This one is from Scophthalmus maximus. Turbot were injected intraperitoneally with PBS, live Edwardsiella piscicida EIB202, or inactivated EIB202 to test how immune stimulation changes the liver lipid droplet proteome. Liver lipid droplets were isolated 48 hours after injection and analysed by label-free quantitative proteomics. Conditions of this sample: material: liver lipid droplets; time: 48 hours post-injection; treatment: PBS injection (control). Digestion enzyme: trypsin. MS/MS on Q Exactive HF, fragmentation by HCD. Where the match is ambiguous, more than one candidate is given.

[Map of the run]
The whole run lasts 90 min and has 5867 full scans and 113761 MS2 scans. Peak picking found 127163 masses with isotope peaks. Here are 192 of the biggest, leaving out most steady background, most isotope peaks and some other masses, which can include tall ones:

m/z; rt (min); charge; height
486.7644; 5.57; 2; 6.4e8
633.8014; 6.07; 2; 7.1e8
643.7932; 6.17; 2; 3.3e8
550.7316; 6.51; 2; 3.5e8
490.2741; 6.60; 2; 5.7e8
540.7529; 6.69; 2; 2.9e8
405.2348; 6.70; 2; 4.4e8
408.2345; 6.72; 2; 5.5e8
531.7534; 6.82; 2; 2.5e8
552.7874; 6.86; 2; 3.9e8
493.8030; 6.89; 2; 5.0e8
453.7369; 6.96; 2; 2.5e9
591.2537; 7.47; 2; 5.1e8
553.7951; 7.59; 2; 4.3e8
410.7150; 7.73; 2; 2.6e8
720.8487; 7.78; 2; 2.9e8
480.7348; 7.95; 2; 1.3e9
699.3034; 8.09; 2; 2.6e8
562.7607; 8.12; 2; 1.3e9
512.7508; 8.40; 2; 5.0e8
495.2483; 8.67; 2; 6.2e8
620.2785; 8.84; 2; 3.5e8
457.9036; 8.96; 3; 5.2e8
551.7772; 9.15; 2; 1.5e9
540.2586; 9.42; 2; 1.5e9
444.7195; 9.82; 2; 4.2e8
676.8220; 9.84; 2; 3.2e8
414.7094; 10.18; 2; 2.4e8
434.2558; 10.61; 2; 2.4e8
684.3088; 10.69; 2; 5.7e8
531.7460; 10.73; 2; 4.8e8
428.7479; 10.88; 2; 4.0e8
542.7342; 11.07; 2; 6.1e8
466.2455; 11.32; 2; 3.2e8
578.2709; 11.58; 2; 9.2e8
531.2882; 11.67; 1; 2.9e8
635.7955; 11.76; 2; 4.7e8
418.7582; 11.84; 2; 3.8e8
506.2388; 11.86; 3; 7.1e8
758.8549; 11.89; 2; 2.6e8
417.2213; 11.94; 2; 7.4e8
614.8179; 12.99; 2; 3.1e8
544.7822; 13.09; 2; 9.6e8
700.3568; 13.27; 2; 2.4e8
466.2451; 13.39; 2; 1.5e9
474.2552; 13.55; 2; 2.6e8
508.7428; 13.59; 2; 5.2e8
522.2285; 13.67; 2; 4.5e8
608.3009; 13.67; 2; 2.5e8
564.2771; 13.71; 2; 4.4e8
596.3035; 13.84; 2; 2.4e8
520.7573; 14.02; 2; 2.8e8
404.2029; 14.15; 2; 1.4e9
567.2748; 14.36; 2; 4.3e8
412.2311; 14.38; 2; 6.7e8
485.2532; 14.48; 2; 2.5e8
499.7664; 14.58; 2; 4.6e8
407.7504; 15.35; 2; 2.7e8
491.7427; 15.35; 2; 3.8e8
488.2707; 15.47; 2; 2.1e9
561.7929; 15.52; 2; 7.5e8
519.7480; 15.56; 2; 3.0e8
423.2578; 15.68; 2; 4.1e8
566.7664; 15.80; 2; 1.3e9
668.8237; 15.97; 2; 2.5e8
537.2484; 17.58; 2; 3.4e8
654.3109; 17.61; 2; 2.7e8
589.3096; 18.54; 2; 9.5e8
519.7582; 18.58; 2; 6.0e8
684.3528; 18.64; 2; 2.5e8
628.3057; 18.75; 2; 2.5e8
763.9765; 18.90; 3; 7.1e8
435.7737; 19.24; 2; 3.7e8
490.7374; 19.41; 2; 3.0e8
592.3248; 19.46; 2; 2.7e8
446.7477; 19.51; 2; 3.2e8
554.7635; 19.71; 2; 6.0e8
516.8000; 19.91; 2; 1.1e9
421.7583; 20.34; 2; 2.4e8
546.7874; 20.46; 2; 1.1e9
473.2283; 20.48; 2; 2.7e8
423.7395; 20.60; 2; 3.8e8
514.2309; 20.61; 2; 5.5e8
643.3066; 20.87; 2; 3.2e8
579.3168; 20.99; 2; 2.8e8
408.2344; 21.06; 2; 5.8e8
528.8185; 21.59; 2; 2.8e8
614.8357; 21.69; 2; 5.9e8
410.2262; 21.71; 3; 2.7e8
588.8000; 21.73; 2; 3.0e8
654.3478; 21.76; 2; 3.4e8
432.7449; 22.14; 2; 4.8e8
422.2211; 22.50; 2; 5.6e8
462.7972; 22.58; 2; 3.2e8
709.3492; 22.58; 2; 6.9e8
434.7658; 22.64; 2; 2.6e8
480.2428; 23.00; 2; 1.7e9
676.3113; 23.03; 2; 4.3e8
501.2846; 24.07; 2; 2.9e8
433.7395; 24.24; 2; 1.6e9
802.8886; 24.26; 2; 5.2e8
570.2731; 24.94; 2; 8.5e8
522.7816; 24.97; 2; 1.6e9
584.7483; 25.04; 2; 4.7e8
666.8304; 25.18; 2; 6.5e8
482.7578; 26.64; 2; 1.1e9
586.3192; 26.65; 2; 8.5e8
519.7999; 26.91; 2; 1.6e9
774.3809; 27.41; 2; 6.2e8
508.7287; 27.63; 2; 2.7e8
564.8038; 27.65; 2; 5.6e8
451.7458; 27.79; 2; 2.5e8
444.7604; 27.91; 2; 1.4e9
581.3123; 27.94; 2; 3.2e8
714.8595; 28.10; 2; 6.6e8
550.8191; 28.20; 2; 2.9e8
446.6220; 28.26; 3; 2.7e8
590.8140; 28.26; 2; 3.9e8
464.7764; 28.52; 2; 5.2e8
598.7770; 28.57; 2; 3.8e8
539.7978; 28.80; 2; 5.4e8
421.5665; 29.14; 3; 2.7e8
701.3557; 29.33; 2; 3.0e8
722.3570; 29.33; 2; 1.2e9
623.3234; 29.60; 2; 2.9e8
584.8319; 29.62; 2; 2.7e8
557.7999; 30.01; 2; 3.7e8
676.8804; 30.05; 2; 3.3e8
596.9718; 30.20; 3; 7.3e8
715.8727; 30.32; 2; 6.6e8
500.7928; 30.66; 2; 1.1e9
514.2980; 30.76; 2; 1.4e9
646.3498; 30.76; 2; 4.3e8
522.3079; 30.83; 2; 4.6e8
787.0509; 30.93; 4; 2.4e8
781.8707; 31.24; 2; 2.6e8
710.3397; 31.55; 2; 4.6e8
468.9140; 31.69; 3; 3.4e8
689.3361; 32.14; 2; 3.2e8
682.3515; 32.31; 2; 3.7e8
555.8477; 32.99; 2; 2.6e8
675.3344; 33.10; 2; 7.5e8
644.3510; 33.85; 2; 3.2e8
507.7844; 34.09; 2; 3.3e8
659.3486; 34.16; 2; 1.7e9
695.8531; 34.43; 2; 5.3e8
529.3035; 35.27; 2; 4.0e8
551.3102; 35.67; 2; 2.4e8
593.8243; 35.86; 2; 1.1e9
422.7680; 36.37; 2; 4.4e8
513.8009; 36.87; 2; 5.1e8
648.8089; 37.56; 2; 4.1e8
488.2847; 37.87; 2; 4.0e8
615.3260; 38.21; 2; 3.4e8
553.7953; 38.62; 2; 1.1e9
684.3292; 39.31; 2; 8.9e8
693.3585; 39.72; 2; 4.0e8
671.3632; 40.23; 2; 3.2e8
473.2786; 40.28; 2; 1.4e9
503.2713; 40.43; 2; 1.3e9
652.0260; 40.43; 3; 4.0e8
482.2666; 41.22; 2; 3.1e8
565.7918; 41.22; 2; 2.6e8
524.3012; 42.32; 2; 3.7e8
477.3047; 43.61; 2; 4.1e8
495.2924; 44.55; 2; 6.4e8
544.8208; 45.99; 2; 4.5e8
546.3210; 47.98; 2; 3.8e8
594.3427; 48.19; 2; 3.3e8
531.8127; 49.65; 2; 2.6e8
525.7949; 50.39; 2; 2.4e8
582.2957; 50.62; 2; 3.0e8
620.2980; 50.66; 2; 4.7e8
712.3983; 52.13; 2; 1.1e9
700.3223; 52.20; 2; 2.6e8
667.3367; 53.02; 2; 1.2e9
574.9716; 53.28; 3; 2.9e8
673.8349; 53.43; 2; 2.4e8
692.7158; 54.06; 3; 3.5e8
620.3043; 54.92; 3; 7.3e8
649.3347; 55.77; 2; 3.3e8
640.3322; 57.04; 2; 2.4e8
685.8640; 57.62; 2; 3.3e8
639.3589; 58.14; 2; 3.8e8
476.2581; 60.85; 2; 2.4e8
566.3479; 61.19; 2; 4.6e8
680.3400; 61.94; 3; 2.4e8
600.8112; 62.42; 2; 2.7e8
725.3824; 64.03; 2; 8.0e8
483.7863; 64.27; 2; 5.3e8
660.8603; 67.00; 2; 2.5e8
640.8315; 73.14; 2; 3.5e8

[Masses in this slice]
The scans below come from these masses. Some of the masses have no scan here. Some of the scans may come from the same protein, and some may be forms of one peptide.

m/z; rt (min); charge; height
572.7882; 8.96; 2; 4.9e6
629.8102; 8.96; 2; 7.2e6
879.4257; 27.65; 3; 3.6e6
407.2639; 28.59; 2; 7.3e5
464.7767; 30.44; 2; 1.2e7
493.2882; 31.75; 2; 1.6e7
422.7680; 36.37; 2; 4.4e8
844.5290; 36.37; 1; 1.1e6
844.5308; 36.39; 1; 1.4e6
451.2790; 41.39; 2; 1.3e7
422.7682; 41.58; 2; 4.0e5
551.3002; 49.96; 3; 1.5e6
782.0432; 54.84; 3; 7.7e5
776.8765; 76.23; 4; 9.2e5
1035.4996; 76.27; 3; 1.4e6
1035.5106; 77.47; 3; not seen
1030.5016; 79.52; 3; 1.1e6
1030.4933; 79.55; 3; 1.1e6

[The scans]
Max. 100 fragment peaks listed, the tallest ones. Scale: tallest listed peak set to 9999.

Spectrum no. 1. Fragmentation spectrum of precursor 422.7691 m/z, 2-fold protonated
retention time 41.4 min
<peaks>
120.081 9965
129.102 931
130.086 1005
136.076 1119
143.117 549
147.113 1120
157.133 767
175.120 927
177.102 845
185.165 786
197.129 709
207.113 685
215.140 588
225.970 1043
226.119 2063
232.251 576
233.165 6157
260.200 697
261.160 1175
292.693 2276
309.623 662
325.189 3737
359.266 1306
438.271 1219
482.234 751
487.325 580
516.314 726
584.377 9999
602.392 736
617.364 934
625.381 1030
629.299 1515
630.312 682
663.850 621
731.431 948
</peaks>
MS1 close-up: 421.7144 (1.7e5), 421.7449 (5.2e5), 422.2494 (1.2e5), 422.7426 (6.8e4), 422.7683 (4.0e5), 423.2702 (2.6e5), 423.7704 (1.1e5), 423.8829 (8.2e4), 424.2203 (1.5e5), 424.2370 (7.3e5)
Suggested sequence: LFPQVIK - 99%
From: Fructose-bisphosphate aldolase (F2P81_007623, A0A6A4T4X9)
What each peak is:
120.081 immonium F
129.102 y1-H2O+
130.086 y1-NH3+
147.113 y1+
226.119 int. PQ
233.165 a2+
260.200 y2+
261.160 b2+
292.693 y5++
325.189 int. PQV
359.266 y3+
438.271 int. PQVI
487.325 y4+
584.377 y5+

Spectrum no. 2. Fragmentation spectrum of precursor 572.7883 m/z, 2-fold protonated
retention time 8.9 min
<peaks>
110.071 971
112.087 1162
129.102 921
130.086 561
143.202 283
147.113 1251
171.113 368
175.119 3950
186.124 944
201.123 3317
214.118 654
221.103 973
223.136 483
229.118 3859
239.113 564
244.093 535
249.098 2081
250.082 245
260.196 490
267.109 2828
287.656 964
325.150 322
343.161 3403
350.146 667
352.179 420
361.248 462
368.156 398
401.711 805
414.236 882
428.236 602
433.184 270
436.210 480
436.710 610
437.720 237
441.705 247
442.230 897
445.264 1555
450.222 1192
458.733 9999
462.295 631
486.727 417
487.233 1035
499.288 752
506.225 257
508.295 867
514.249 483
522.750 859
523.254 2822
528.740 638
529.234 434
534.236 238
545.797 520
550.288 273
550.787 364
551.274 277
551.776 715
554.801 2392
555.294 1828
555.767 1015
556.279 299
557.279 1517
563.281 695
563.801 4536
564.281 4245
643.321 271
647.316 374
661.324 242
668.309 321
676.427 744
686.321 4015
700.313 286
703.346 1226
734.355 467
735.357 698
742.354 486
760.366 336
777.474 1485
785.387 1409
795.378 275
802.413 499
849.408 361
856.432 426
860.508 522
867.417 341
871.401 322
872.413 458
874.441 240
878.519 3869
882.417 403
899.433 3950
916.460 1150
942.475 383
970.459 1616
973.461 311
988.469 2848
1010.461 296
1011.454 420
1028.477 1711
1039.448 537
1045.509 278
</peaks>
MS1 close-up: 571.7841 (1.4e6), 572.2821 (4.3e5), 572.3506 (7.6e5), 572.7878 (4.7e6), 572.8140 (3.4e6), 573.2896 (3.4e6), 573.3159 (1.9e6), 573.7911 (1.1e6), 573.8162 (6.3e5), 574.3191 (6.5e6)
Suggested sequence: VENVEENRR - 99%
From: Fructose-bisphosphate aldolase (F2P81_007623, A0A6A4T4X9)
What each peak is:
112.087 immonium R-NH3
175.119 y1+
186.124 int. NV-CO
201.123 a2+
214.118 int. NV
229.118 b2+
244.093 int. EN
287.656 y4++
325.150 b3-H2O+
343.161 b3+
352.179 y5++
401.711 y6++
414.236 a4+
428.236 y3-NH3+
442.230 b4+
445.264 y3+
450.222 y7-NH3++
458.733 y7++
514.249 y8-H2O++
523.254 y8++
529.234 int. EENR
557.279 y4-NH3+
564.281 precursor-NH3++
686.321 y5-NH3+
700.313 b6+
703.346 y5+
785.387 y6-NH3+
802.413 y6+
899.433 y7-NH3+
916.460 y7+
970.459 b8+
1028.477 y8-NH3+
1045.509 y8+

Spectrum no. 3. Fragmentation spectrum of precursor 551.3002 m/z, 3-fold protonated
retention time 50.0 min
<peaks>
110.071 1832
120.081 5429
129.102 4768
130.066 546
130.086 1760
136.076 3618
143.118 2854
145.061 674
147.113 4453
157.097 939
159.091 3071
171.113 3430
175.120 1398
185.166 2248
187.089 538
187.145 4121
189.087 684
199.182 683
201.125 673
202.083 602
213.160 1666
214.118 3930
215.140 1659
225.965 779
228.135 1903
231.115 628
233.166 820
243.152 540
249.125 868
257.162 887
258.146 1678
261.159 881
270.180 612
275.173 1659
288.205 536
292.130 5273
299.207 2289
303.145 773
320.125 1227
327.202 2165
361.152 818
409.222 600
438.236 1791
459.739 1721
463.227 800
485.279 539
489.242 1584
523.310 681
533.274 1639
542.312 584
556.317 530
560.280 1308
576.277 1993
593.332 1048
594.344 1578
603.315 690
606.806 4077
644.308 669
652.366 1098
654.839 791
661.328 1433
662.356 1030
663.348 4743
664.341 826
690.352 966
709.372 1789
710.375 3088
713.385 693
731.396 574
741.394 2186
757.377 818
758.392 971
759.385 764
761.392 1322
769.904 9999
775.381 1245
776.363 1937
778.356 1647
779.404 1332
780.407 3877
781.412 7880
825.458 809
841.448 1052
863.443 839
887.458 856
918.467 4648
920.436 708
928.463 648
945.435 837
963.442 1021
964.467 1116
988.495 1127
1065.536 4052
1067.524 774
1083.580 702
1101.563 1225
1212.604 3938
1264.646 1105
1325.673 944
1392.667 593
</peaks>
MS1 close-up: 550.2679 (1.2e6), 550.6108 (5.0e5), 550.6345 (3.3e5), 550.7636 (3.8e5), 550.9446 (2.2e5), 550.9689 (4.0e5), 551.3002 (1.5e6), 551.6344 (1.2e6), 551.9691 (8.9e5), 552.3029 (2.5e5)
Suggested sequence: IGGVIFFHETLYQK - 99%
From: Fructose-bisphosphate aldolase (F2P81_007623, A0A6A4T4X9)
What each peak is:
110.071 immonium H
120.081 immonium F
129.102 y1-H2O+
130.086 y1-NH3+
136.076 immonium Y
143.118 a2+
147.113 y1+
157.097 int. GV
171.113 b2+
185.166 int. VI-CO
187.145 int. TL-CO
213.160 int. VI
214.118 int. GGV
215.140 int. TL
228.135 b3+
233.166 int. IF-CO
257.162 y2-H2O+
258.146 y2-NH3+
261.159 int. IF
270.180 int. GVI
275.173 y2+
292.130 int. YQ
299.207 a4+
327.202 b4+
438.236 y3+
459.739 y7++
533.274 y8++
606.806 y9++
652.366 y5+
654.839 y10-NH3++
663.348 y10++
741.394 y12++
761.392 y13-NH3++
769.904 y13++
781.412 y6+
918.467 y7+
1065.536 y8+
1101.563 b10+
1212.604 y9+

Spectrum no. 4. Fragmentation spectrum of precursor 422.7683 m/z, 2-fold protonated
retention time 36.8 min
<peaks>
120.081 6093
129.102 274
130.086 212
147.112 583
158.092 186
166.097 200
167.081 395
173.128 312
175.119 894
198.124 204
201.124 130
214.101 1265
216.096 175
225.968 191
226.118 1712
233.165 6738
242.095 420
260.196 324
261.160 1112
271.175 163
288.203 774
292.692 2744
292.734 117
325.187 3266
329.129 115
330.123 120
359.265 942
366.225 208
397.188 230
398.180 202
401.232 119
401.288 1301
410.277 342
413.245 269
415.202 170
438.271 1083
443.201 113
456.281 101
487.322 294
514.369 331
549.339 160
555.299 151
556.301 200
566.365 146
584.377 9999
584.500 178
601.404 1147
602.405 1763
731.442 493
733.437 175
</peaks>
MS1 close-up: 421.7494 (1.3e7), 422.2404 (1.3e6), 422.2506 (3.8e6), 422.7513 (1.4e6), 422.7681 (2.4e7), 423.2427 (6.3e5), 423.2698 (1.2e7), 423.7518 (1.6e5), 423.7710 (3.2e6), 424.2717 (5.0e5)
The same precursor as scan 1, but 5 min earlier. The peaks in common include scan 1's b2+, y1+, y2+, y3+, y4+, y5+ and y5++.
Suggested sequence: LFPQVIK - 99%
From: Fructose-bisphosphate aldolase (F2P81_007623, A0A6A4T4X9)
What each peak is:
120.081 immonium F
129.102 y1-H2O+
130.086 y1-NH3+
147.112 y1+
198.124 int. PQ-CO
226.118 int. PQ
233.165 a2+
260.196 y2+
261.160 b2+
292.692 y5++
325.187 int. PQV
359.265 y3+
366.225 y6++
438.271 int. PQVI
487.322 y4+
584.377 y5+
731.442 y6+

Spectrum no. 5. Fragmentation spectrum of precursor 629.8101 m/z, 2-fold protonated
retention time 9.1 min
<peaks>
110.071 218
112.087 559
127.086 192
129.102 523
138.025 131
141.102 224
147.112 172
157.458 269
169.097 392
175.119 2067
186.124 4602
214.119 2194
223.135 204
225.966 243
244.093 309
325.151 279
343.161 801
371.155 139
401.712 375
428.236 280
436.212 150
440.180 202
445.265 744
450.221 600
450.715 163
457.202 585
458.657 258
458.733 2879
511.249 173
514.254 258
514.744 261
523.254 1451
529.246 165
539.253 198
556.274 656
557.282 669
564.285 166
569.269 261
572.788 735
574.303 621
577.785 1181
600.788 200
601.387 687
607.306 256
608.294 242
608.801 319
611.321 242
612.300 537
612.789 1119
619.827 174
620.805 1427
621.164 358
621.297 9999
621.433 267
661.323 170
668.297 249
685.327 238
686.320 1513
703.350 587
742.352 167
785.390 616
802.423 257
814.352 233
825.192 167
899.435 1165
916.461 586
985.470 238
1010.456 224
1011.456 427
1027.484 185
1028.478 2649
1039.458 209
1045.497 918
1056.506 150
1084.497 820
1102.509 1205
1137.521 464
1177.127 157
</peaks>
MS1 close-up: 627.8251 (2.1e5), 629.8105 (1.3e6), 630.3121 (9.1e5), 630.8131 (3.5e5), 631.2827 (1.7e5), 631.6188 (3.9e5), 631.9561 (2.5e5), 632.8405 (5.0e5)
Against scan 2, this peptide measures about 114.04 Da heavier. The two peak together, so the shorter may have broken off the longer in the ion source. The peaks in common include that scan's y3+, y5+, y6+, y6++, y7+, y7++, y8+ and y8++. Shifted by that mass: scan 2's b2+ to 343.161 (b3+ here), b3+ to 457.202 (b4+ here), b4+ to 556.274 (b5+ here), b6+ to 814.352 (b7+ here), b8+ to 1084.497 (b9+ here).
Suggested sequence: NVENVEENRR - 99%
From: Fructose-bisphosphate aldolase (F2P81_007623, A0A6A4T4X9)
What each peak is:
112.087 immonium R-NH3
175.119 y1+
186.124 a2+
214.119 b2+
244.093 int. EN
325.151 b3-H2O+
343.161 b3+
401.712 y6++
428.236 y3-NH3+
440.180 b4-NH3+
445.265 y3+
450.221 y7-NH3++
457.202 b4+
458.733 y7++
514.254 y8-H2O++
514.744 y8-NH3++
523.254 y8++
539.253 b5-NH3+
556.274 b5+
557.282 y4-NH3+
564.285 y9-NH3++
572.788 y9++
574.303 y4+
620.805 precursor-H2O++
621.297 precursor-NH3++
668.297 b6-NH3+
685.327 b6+
686.320 y5-NH3+
703.350 y5+
785.390 y6-NH3+
802.423 y6+
814.352 b7+
899.435 y7-NH3+
916.461 y7+
1027.484 y8-H2O+
1028.478 y8-NH3+
1045.497 y8+
1056.506 a9+
1084.497 b9+

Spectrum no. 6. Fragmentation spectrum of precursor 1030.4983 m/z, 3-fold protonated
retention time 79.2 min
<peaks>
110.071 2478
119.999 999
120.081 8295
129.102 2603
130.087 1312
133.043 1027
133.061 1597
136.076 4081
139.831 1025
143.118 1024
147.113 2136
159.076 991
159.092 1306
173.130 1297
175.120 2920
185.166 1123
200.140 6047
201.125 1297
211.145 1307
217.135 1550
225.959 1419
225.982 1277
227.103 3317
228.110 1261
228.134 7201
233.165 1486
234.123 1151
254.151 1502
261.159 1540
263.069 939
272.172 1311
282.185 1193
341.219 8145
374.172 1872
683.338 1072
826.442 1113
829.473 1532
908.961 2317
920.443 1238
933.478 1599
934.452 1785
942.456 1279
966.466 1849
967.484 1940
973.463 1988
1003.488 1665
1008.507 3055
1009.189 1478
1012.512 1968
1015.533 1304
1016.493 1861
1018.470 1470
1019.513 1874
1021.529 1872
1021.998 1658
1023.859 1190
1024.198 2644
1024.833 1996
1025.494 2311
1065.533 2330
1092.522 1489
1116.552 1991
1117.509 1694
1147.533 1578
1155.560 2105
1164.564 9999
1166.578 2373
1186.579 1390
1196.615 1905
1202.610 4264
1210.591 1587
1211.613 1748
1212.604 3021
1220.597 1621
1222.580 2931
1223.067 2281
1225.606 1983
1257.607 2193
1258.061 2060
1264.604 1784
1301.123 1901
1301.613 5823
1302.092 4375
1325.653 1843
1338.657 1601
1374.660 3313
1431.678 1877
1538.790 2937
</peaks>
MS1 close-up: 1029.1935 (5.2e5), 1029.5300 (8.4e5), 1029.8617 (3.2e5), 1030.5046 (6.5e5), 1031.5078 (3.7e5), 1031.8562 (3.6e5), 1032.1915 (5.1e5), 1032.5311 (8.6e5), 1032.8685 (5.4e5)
Suggested sequence: NLLFSADPSMSNC(cam)IGGVIFFHETLYQK picked at isotope +1 - 50%; else NLLFSADPSMSN(deam)C(cam)IGGVIFFHETLYQK - 10%
From: Fructose-bisphosphate aldolase (F2P81_007623, A0A6A4T4X9), if the peptide is right
What each peak is for the leading candidate:
110.071 immonium H
120.081 immonium F
129.102 y1-H2O+
130.087 y1-NH3+
133.043 immonium C(cam)
136.076 immonium Y
147.113 y1+
200.140 a2+
228.134 b2+
341.219 b3+
826.442 y14++
1065.533 y8+
1155.560 y20-H2O++
1164.564 y20++
1212.604 y9+
1257.607 y22++
1301.123 y23++
1374.660 y24++
1538.790 y13+

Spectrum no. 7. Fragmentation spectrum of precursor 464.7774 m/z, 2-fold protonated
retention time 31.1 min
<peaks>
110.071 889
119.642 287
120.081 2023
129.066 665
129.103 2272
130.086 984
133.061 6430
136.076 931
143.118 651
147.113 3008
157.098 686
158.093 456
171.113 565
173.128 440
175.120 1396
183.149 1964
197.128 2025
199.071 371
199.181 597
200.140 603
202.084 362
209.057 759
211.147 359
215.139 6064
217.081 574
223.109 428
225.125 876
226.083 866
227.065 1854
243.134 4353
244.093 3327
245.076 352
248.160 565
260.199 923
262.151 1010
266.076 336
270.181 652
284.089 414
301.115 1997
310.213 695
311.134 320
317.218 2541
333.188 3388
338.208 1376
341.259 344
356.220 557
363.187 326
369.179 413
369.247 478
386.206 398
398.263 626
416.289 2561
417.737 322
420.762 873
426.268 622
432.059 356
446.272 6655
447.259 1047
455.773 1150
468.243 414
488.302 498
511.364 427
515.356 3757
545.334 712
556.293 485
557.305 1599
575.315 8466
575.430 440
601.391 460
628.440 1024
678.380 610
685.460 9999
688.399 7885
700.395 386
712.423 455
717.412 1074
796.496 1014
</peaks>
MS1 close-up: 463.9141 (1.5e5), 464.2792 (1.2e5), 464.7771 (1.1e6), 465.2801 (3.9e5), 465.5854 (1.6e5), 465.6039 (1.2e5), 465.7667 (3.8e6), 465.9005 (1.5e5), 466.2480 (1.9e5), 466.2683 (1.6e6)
Suggested sequence: DQGIVVGIK - 99%
From: Fructose-bisphosphate aldolase (F2P81_007623, A0A6A4T4X9)
What each peak is:
129.103 y1-H2O+
130.086 y1-NH3+
147.113 y1+
226.083 b2-H2O+
227.065 b2-NH3+
244.093 b2+
260.199 y2+
270.181 int. GIV
284.089 b3-NH3+
301.115 b3+
317.218 y3+
369.247 int. GIVV
416.289 y4+
455.773 precursor-H2O++
515.356 y5+
628.440 y6+
685.460 y7+
796.496 y8-NH3+

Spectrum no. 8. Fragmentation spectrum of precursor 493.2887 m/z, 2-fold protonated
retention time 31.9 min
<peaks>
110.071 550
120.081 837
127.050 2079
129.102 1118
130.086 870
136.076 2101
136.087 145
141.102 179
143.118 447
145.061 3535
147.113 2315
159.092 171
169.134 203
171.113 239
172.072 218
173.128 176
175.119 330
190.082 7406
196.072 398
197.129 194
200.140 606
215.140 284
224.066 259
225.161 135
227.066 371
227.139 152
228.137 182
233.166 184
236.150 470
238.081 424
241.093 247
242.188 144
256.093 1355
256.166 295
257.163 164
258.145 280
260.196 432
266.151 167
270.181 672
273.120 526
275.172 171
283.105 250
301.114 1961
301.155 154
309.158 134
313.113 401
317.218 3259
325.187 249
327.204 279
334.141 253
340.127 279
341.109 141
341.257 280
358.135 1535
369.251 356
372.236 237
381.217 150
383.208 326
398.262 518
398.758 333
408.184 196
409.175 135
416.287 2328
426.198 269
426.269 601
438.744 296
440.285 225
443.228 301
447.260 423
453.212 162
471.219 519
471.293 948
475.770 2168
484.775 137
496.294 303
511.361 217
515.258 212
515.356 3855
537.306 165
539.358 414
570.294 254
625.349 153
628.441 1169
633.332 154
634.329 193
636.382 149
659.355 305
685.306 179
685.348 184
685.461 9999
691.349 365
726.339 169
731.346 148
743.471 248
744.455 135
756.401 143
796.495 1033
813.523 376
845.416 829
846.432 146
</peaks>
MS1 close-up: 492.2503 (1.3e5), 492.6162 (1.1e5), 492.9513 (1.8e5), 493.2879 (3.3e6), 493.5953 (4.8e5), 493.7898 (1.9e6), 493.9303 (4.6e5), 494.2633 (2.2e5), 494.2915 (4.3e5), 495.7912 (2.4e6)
Relative to scan 7, this peptide measures about 57.02 Da heavier. Recurring here: that scan's y1+, y2+, y3+, y4+, y5+, y6+ and y7+. Shifted by that mass: that scan's b2+ to 301.114, b3+ to 358.135.
Suggested sequence: (cam)-DQGIVVGIK - 80%; else D(cam)QGIVVGIK - 5%
From: Fructose-bisphosphate aldolase (F2P81_007623, A0A6A4T4X9)
What each peak is for the leading candidate:
129.102 y1-H2O+
130.086 y1-NH3+
143.118 int. GI-CO
145.061 a1+
147.113 y1+
171.113 int. GI
242.188 y2-H2O+
256.166 int. VVG
260.196 y2+
270.181 int. GIV
273.120 a2+
283.105 b2-H2O+
301.114 b2+
317.218 y3+
340.127 b3-H2O+
341.109 b3-NH3+
358.135 b3+
369.251 int. GIVV
416.287 y4+
443.228 a4+
453.212 b4-H2O+
471.219 b4+
484.775 precursor-NH3++
515.356 y5+
570.294 b5+
628.441 y6+
685.461 y7+
796.495 y8-NH3+
813.523 y8+

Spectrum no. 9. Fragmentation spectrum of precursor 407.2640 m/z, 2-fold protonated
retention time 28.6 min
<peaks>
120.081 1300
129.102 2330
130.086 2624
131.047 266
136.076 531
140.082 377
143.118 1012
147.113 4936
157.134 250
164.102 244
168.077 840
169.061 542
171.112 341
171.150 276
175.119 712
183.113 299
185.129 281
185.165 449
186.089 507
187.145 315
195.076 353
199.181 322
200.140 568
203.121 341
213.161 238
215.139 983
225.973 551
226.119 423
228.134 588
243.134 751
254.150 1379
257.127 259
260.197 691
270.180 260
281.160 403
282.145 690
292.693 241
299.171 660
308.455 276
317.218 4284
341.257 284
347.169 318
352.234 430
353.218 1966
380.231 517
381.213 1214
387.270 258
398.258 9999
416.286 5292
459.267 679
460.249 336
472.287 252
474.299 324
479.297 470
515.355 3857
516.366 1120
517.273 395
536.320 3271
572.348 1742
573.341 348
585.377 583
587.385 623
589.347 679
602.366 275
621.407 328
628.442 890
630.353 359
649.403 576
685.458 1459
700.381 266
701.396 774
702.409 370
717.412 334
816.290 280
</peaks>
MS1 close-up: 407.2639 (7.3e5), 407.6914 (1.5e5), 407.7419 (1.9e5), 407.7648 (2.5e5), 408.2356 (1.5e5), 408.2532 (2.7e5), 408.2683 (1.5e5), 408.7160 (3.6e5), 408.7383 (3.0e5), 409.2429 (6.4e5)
Against scan 7, the neutral mass is about 115.03 Da lighter. The peaks in common include that scan's y1+, y2+, y3+, y4+, y5+, y6+ and y7+. Moved by the same mass: scan 7's b3+ to 186.089 (b2+ here).
Suggested sequence: QGIVVGIK - 99%
From: Fructose-bisphosphate aldolase (F2P81_007623, A0A6A4T4X9)
What each peak is:
129.102 y1-H2O+
130.086 y1-NH3+
143.118 int. GI-CO
147.113 y1+
168.077 b2-H2O+
169.061 b2-NH3+
171.112 int. GI
185.165 int. IV-CO
186.089 b2+
213.161 int. IV
260.197 y2+
270.180 int. GIV
281.160 b3-H2O+
282.145 b3-NH3+
299.171 b3+
317.218 y3+
380.231 b4-H2O+
381.213 b4-NH3+
398.258 precursor-H2O++
416.286 y4+
479.297 b5-H2O+
515.355 y5+
536.320 b6-H2O+
628.442 y6+
649.403 b7-H2O+
685.458 y7+

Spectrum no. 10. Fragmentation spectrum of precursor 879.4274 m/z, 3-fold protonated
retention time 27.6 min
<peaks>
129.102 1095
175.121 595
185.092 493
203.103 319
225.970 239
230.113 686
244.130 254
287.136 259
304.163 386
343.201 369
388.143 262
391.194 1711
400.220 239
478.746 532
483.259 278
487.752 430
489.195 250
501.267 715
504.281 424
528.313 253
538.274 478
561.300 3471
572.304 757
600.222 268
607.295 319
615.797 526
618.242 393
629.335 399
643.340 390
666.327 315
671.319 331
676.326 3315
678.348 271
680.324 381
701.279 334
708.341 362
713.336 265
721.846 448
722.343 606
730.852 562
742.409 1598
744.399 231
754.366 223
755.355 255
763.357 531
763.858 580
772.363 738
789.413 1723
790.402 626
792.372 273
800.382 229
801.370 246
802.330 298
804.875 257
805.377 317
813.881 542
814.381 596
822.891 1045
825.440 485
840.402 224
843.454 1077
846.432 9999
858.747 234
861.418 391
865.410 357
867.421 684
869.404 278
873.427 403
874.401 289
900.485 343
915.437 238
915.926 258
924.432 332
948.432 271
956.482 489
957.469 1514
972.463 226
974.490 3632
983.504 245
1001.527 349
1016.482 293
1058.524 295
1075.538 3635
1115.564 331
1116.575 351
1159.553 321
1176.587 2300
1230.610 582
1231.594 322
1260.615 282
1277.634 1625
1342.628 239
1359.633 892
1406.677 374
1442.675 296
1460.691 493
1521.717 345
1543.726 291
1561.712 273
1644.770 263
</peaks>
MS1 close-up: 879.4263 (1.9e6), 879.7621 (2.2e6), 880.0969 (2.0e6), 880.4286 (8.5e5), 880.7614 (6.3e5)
Suggested sequence: VDKGTAGLTGTNDETTTQGLDGLSER - 99%
From: Fructose-bisphosphate aldolase (F2P81_007623, A0A6A4T4X9)
What each peak is:
175.121 y1+
185.092 int. TT-H2O
203.103 int. TT
230.113 int. TQ
244.130 y4-NH3++
287.136 y2-NH3+
304.163 y2+
343.201 b3+
391.194 y3+
400.220 b4+
478.746 y9-H2O++
483.259 b5-H2O+
487.752 y9++
501.267 b5+
504.281 y4+
538.274 y10++
561.300 y5+
572.304 b6+
607.295 b13-NH3++
615.797 b13++
629.335 b7+
671.319 b14-H2O++
676.326 y6+
680.324 b14++
721.846 b15-H2O++
722.343 b15-NH3++
730.852 b15++
742.409 b8+
772.363 b16-H2O++
789.413 y7+
822.891 b17-H2O++
825.440 b9-H2O+
843.454 b9+
846.432 y8+
873.427 precursor-H2O+++
900.485 b10+
915.437 b19-H2O++
915.926 b19-NH3++
924.432 b19++
956.482 y9-H2O+
957.469 y9-NH3+
972.463 b20-NH3++
974.490 y9+
983.504 b11-H2O+
1001.527 b11+
1058.524 y10-NH3+
1075.538 y10+
1115.564 b12+
1116.575 b12+ 13C
1159.553 y11-NH3+
1176.587 y11+
1230.610 b13+
1231.594 b25++
1260.615 y12-NH3+
1277.634 y12+
1342.628 b14-NH3+
1359.633 b14+
1406.677 y13+
1442.675 b15-H2O+
1460.691 b15+
1521.717 y14+
1543.726 b16-H2O+
1561.712 b16+
1644.770 b17-H2O+

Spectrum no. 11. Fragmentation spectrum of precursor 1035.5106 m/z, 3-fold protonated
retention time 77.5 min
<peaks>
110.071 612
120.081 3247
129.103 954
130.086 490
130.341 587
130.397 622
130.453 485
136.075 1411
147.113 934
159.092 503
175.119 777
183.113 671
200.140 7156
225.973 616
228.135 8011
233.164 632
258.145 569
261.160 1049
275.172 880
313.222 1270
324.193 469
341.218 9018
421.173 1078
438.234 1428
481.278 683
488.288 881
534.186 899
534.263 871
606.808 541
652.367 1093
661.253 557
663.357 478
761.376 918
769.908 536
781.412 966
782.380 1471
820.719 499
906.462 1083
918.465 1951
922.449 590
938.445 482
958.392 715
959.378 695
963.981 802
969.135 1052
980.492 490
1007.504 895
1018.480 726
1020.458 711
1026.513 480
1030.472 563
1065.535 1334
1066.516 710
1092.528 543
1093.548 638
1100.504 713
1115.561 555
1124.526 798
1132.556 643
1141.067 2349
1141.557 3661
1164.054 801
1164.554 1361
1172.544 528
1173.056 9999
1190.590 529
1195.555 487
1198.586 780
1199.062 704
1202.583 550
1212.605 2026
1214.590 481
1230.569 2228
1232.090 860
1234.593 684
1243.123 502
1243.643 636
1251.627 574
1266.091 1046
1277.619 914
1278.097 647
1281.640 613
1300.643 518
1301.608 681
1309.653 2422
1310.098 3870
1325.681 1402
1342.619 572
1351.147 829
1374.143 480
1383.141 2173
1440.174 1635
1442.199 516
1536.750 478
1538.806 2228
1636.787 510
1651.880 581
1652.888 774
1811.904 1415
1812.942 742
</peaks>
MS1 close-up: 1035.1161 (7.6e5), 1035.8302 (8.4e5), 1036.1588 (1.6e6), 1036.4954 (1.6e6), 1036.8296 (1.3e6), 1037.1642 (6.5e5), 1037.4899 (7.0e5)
Against scan 3, this peptide measures about 1452.63 Da heavier. The peaks in common include that scan's y5+, y6+, y7+, y8+, y9+, y9++, y10++ and y13++.
Suggested sequence: NLLFSADPSM(ox)SNC(cam)IGGVIFFHETLYQK - 90%
From: Fructose-bisphosphate aldolase (F2P81_007623, A0A6A4T4X9)
What each peak is:
110.071 immonium H
120.081 immonium F
129.103 y1-H2O+
130.086 y1-NH3+
136.075 immonium Y
147.113 y1+
200.140 a2+
228.135 b2+
233.164 int. LF-CO
258.145 y2-NH3+
261.160 int. LF
275.172 y2+
313.222 a3+
324.193 b3-NH3+
341.218 b3+
421.173 int. FSAD
438.234 y3+
488.288 b4+
606.808 y9++
652.367 y5+
663.357 y10++
761.376 b7+
769.908 y13++
781.412 y6+
906.462 y15++
918.465 y7+
1065.535 y8+
1164.054 y20-NH3++
1164.554 y20-NH3++ 13C
1172.544 y20++
1212.605 y9+
1325.681 y10+
1374.143 y24-NH3++
1538.806 y13+
1651.880 y14+
1652.888 y14+ 13C
1811.904 y15+

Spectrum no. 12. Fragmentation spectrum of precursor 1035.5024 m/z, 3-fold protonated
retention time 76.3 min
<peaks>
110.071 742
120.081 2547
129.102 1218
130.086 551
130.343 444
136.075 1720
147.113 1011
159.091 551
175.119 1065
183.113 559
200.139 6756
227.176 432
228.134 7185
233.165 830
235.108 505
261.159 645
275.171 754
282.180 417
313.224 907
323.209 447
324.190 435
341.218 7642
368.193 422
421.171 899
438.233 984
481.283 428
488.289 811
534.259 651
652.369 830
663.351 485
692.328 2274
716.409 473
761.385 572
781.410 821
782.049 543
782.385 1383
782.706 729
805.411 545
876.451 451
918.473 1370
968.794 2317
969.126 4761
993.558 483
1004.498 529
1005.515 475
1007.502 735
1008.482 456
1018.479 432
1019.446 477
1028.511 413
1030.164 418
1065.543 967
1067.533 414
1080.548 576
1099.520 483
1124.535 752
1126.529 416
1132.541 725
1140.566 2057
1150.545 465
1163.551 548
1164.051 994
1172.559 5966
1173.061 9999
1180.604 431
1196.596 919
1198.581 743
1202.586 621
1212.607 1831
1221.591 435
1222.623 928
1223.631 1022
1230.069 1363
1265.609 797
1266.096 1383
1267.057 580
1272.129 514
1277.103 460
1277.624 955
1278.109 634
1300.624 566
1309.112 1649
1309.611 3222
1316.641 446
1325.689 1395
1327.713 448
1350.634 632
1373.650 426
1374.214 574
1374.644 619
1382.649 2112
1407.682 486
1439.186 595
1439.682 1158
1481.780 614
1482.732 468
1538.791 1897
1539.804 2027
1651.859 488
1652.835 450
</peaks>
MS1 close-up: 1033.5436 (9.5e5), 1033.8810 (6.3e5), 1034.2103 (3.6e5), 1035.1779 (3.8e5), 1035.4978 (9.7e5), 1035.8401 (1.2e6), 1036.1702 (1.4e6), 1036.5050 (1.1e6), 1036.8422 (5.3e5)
The same precursor as scan 11. Shared peaks include that scan's y6+, y7+, y8+, y9+, y10+, y10++, y13+ and y20++.
Suggested sequence: NLLFSADPSM(ox)SNC(cam)IGGVIFFHETLYQK - 99%
From: Fructose-bisphosphate aldolase (F2P81_007623, A0A6A4T4X9)
What each peak is:
110.071 immonium H
120.081 immonium F
129.102 y1-H2O+
130.086 y1-NH3+
136.075 immonium Y
147.113 y1+
200.139 a2+
227.176 int. LL
228.134 b2+
233.165 int. LF-CO
235.108 int. FS
261.159 int. LF
275.171 y2+
313.224 a3+
323.209 b3-H2O+
324.190 b3-NH3+
341.218 b3+
421.171 int. FSAD
438.233 y3+
488.289 b4+
652.369 y5+
663.351 y10++
761.385 b7+
781.410 y6+
918.473 y7+
1028.511 b10-CH4SO+
1065.543 y8+
1140.566 y20-CH4SO++
1163.551 y20-H2O++
1164.051 y20-NH3++
1172.559 y20++
1173.061 y20++ 13C
1212.607 y9+
1230.069 y21++
1265.609 y22++
1277.103 y23-CH4SO++
1309.112 y23++
1309.611 y23++ 13C
1325.689 y10+
1373.650 y24-H2O++
1382.649 y24++
1439.186 y25++
1439.682 y25++ 13C
1481.780 y12+
1538.791 y13+
1539.804 y13+ 13C

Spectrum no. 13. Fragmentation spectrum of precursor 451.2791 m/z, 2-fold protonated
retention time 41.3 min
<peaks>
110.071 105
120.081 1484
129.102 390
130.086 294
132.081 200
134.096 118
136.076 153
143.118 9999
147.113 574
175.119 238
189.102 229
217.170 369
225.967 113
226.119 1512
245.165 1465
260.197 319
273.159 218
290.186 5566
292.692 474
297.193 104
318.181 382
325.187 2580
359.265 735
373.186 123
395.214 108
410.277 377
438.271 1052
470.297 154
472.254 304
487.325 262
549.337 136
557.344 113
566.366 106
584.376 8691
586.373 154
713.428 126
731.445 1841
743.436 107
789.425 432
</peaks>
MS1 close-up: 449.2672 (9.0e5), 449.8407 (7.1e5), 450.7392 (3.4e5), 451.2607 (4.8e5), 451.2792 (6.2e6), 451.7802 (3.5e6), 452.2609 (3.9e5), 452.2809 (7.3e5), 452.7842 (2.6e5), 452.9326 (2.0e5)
Against scan 1, this peptide measures about 57.02 Da heavier. Recurring here: scan 1's y1+, y2+, y3+, y4+, y5+ and y5++. Moved by the same mass: that scan's b2+ to 318.181.
Suggested sequence: (cam)-LFPQVIK - 85%
From: Fructose-bisphosphate aldolase (F2P81_007623, A0A6A4T4X9)
What each peak is:
120.081 immonium F
129.102 y1-H2O+
130.086 y1-NH3+
143.118 a1+
147.113 y1+
226.119 int. PQ
260.197 y2+
290.186 a2+
292.692 y5++
318.181 b2+
325.187 int. PQV
359.265 y3+
373.186 int. FPQ
438.271 int. PQVI
470.297 y4-NH3+
472.254 int. FPQV
487.325 y4+
584.376 y5+
731.445 y6+

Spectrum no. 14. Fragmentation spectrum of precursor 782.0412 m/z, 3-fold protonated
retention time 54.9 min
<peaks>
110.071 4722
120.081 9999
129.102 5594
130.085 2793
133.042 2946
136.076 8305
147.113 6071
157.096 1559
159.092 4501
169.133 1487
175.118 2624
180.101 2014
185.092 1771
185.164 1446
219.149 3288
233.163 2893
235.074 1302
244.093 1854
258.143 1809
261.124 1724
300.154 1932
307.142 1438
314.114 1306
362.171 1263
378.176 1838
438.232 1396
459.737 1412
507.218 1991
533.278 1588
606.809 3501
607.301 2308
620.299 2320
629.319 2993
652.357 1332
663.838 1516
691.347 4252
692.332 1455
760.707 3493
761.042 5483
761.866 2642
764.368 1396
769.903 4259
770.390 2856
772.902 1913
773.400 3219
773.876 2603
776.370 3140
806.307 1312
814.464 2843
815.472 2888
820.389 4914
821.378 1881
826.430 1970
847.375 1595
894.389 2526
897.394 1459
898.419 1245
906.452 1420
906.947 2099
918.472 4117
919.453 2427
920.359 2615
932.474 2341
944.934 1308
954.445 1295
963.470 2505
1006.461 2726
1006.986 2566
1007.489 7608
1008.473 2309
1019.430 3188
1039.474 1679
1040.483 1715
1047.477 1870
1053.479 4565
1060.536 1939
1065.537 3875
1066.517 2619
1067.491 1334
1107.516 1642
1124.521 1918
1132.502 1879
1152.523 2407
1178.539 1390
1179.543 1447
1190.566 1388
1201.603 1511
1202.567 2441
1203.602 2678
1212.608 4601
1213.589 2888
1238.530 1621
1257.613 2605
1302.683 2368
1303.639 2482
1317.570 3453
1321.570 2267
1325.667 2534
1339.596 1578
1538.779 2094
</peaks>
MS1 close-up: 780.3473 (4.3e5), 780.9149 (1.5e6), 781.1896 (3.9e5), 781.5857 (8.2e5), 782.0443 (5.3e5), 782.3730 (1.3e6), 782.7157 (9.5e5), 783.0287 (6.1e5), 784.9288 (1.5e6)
Against scan 12, the neutral mass is about 760.38 Da lighter. Shared peaks include scan 12's y1+, y3+, y5+, y7+, y8+, y9+, y10+ and y13+.
Suggested sequence: PSM(ox)SNC(cam)IGGVIFFHETLYQK - 99%
From: Fructose-bisphosphate aldolase (F2P81_007623, A0A6A4T4X9)
What each peak is:
110.071 immonium H
120.081 immonium F
129.102 y1-H2O+
130.085 y1-NH3+
133.042 immonium C(cam)
136.076 immonium Y
147.113 y1+
157.096 a2+
185.092 b2+
258.143 y2-NH3+
314.114 b3-H2O+
438.232 y3+
459.737 y7++
533.278 y8++
606.809 y9++
652.357 y5+
760.707 precursor-CH4SO+++
761.042 precursor-CH4SO+++ 13C
764.368 y6-NH3+
769.903 y13++
776.370 precursor-NH3+++
806.307 b7+
826.430 y14++
897.394 b16++
906.452 y15++
906.947 y15++ 13C
918.472 y7+
920.359 b9+
944.934 b17-H2O++
963.470 y16++
1006.986 y17++
1019.430 b10+
1065.537 y8+
1132.502 b11+
1212.608 y9+
1325.667 y10+
1538.779 y13+

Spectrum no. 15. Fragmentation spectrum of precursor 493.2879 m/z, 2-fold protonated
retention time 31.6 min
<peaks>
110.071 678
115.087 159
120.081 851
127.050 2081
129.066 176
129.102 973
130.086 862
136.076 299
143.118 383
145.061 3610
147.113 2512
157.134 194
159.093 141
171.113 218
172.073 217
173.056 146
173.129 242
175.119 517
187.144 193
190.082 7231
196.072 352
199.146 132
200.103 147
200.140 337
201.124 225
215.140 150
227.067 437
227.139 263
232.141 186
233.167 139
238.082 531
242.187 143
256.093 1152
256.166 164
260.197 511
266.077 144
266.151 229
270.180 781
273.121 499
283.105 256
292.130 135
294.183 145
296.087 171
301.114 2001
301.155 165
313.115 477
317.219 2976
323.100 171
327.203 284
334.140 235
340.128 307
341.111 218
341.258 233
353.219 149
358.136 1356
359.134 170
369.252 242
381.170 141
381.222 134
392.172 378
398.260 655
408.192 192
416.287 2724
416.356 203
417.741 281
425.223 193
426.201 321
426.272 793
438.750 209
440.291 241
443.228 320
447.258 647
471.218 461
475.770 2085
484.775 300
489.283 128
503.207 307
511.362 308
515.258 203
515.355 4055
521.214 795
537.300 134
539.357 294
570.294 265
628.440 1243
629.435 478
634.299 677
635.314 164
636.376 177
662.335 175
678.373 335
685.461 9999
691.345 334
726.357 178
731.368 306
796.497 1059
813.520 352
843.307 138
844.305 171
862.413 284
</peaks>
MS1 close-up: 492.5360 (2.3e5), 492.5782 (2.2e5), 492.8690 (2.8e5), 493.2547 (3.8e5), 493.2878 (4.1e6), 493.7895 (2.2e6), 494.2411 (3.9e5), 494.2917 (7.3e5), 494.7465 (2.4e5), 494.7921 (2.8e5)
Compared with scan 7, this peptide measures about 57.02 Da heavier. The peaks in common include that scan's y1+, y2+, y3+, y4+, y5+, y6+ and y7+. Moved by the same mass: that scan's b2+ to 301.114, b3+ to 358.136.
Suggested sequence: (cam)-DQGIVVGIK - 85%
From: Fructose-bisphosphate aldolase (F2P81_007623, A0A6A4T4X9)
What each peak is:
129.102 y1-H2O+
130.086 y1-NH3+
143.118 int. GI-CO
145.061 a1+
147.113 y1+
171.113 int. GI
173.056 b1+
199.146 int. VV
242.187 y2-H2O+
256.166 int. VVG
260.197 y2+
270.180 int. GIV
273.121 a2+
283.105 b2-H2O+
301.114 b2+
317.219 y3+
340.128 b3-H2O+
341.111 b3-NH3+
358.136 b3+
369.252 int. GIVV
416.287 y4+
443.228 a4+
471.218 b4+
484.775 precursor-NH3++
515.355 y5+
570.294 b5+
628.440 y6+
685.461 y7+
796.497 y8-NH3+
813.520 y8+

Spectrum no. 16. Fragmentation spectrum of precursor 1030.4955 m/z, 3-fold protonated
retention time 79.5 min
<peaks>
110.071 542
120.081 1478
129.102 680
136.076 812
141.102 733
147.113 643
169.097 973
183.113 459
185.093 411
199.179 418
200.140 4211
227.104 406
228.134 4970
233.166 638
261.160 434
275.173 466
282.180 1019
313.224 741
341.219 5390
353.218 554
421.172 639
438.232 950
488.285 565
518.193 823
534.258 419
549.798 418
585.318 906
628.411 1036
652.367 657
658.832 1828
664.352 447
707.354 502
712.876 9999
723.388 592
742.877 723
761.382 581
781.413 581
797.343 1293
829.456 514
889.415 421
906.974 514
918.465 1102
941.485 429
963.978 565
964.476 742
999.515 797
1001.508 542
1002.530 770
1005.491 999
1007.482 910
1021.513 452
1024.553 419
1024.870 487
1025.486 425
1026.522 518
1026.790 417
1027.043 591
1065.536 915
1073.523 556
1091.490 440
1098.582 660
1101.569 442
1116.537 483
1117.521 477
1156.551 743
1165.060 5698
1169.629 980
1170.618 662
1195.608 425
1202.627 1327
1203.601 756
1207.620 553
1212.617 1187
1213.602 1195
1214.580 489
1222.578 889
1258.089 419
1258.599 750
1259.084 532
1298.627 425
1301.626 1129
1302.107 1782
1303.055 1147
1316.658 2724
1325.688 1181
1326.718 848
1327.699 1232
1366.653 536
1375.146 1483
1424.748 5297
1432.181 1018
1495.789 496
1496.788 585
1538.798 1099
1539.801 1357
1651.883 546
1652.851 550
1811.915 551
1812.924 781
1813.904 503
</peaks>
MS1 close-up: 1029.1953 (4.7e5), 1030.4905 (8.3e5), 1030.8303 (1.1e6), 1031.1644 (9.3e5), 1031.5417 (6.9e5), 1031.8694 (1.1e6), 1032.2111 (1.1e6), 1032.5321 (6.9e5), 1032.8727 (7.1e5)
Relative to scan 12, the neutral mass is about 15.02 Da lighter. Shared peaks include that scan's y3+, y5+, y6+, y7+, y8+, y9+, y10+ and y13+. Shifted by that mass, divided by the ion's charge: that scan's y20++ to 1165.060, y21++ to 1222.578, y22++ to 1258.089, y23++ to 1301.626, y24++ to 1375.146.
Suggested sequence: NLLFSADPSMSN(deam)C(cam)IGGVIFFHETLYQK - 95%
From: Fructose-bisphosphate aldolase (F2P81_007623, A0A6A4T4X9)
What each peak is:
110.071 immonium H
120.081 immonium F
129.102 y1-H2O+
136.076 immonium Y
147.113 y1+
185.093 int. PS
200.140 a2+
228.134 b2+
233.166 int. LF-CO
261.160 int. LF
275.173 y2+
313.224 a3+
341.219 b3+
421.172 int. FSAD
438.232 y3+
488.285 b4+
518.193 int. PSMSN(deam)
652.367 y5+
712.876 y11++
761.382 b7+
781.413 y6+
918.465 y7+
963.978 y16++
964.476 y16++ 13C
1007.482 y17++
1065.536 y8+
1116.537 y19++
1156.551 y20-NH3++
1165.060 y20++
1212.617 y9+
1222.578 y21++
1258.089 y22++
1258.599 y22++ 13C
1301.626 y23++
1325.688 y10+
1375.146 y24++
1424.748 y11+
1538.798 y13+
1539.801 y13+ 13C
1651.883 y14+
1811.915 y15+
1812.924 y15+ 13C

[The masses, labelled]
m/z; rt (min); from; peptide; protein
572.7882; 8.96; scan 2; VENVEENRR; Fructose-bisphosphate aldolase (A0A6A4T4X9)
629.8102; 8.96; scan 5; NVENVEENRR; Fructose-bisphosphate aldolase (A0A6A4T4X9)
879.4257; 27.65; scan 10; VDKGTAGLTGTNDETTTQGLDGLSER; Fructose-bisphosphate aldolase (A0A6A4T4X9)
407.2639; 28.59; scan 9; QGIVVGIK; Fructose-bisphosphate aldolase (A0A6A4T4X9)
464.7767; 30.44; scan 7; DQGIVVGIK; Fructose-bisphosphate aldolase (A0A6A4T4X9)
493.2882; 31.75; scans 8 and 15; (cam)-DQGIVVGIK; Fructose-bisphosphate aldolase (A0A6A4T4X9)
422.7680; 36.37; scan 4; LFPQVIK; Fructose-bisphosphate aldolase (A0A6A4T4X9)
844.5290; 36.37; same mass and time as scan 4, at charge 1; LFPQVIK; Fructose-bisphosphate aldolase (A0A6A4T4X9)
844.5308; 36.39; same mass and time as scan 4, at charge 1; LFPQVIK; Fructose-bisphosphate aldolase (A0A6A4T4X9)
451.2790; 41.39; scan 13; (cam)-LFPQVIK; Fructose-bisphosphate aldolase (A0A6A4T4X9)
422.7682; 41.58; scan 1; LFPQVIK; Fructose-bisphosphate aldolase (A0A6A4T4X9)
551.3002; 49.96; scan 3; IGGVIFFHETLYQK; Fructose-bisphosphate aldolase (A0A6A4T4X9)
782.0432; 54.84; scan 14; PSM(ox)SNC(cam)IGGVIFFHETLYQK; Fructose-bisphosphate aldolase (A0A6A4T4X9)
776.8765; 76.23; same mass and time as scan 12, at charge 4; NLLFSADPSM(ox)SNC(cam)IGGVIFFHETLYQK; Fructose-bisphosphate aldolase (A0A6A4T4X9)
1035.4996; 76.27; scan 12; NLLFSADPSM(ox)SNC(cam)IGGVIFFHETLYQK; Fructose-bisphosphate aldolase (A0A6A4T4X9)
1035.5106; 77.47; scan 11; NLLFSADPSM(ox)SNC(cam)IGGVIFFHETLYQK; Fructose-bisphosphate aldolase (A0A6A4T4X9)
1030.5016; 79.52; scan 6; NLLFSADPSMSNC(cam)IGGVIFFHETLYQK picked at isotope +1 (only a guess); Fructose-bisphosphate aldolase (A0A6A4T4X9), if the peptide is right
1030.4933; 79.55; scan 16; NLLFSADPSMSN(deam)C(cam)IGGVIFFHETLYQK; Fructose-bisphosphate aldolase (A0A6A4T4X9)

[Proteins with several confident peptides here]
- Scans 1, 2, 3, 4, 5, 7, 8, 9, 10, 11, 12, 13, 14, 15 and 16: 9 peptides of Fructose-bisphosphate aldolase (F2P81_007623, A0A6A4T4X9). These scans cover residues 72-81, 85-111 and 117-158 of its 388 residues. Scan 6 may belong here too.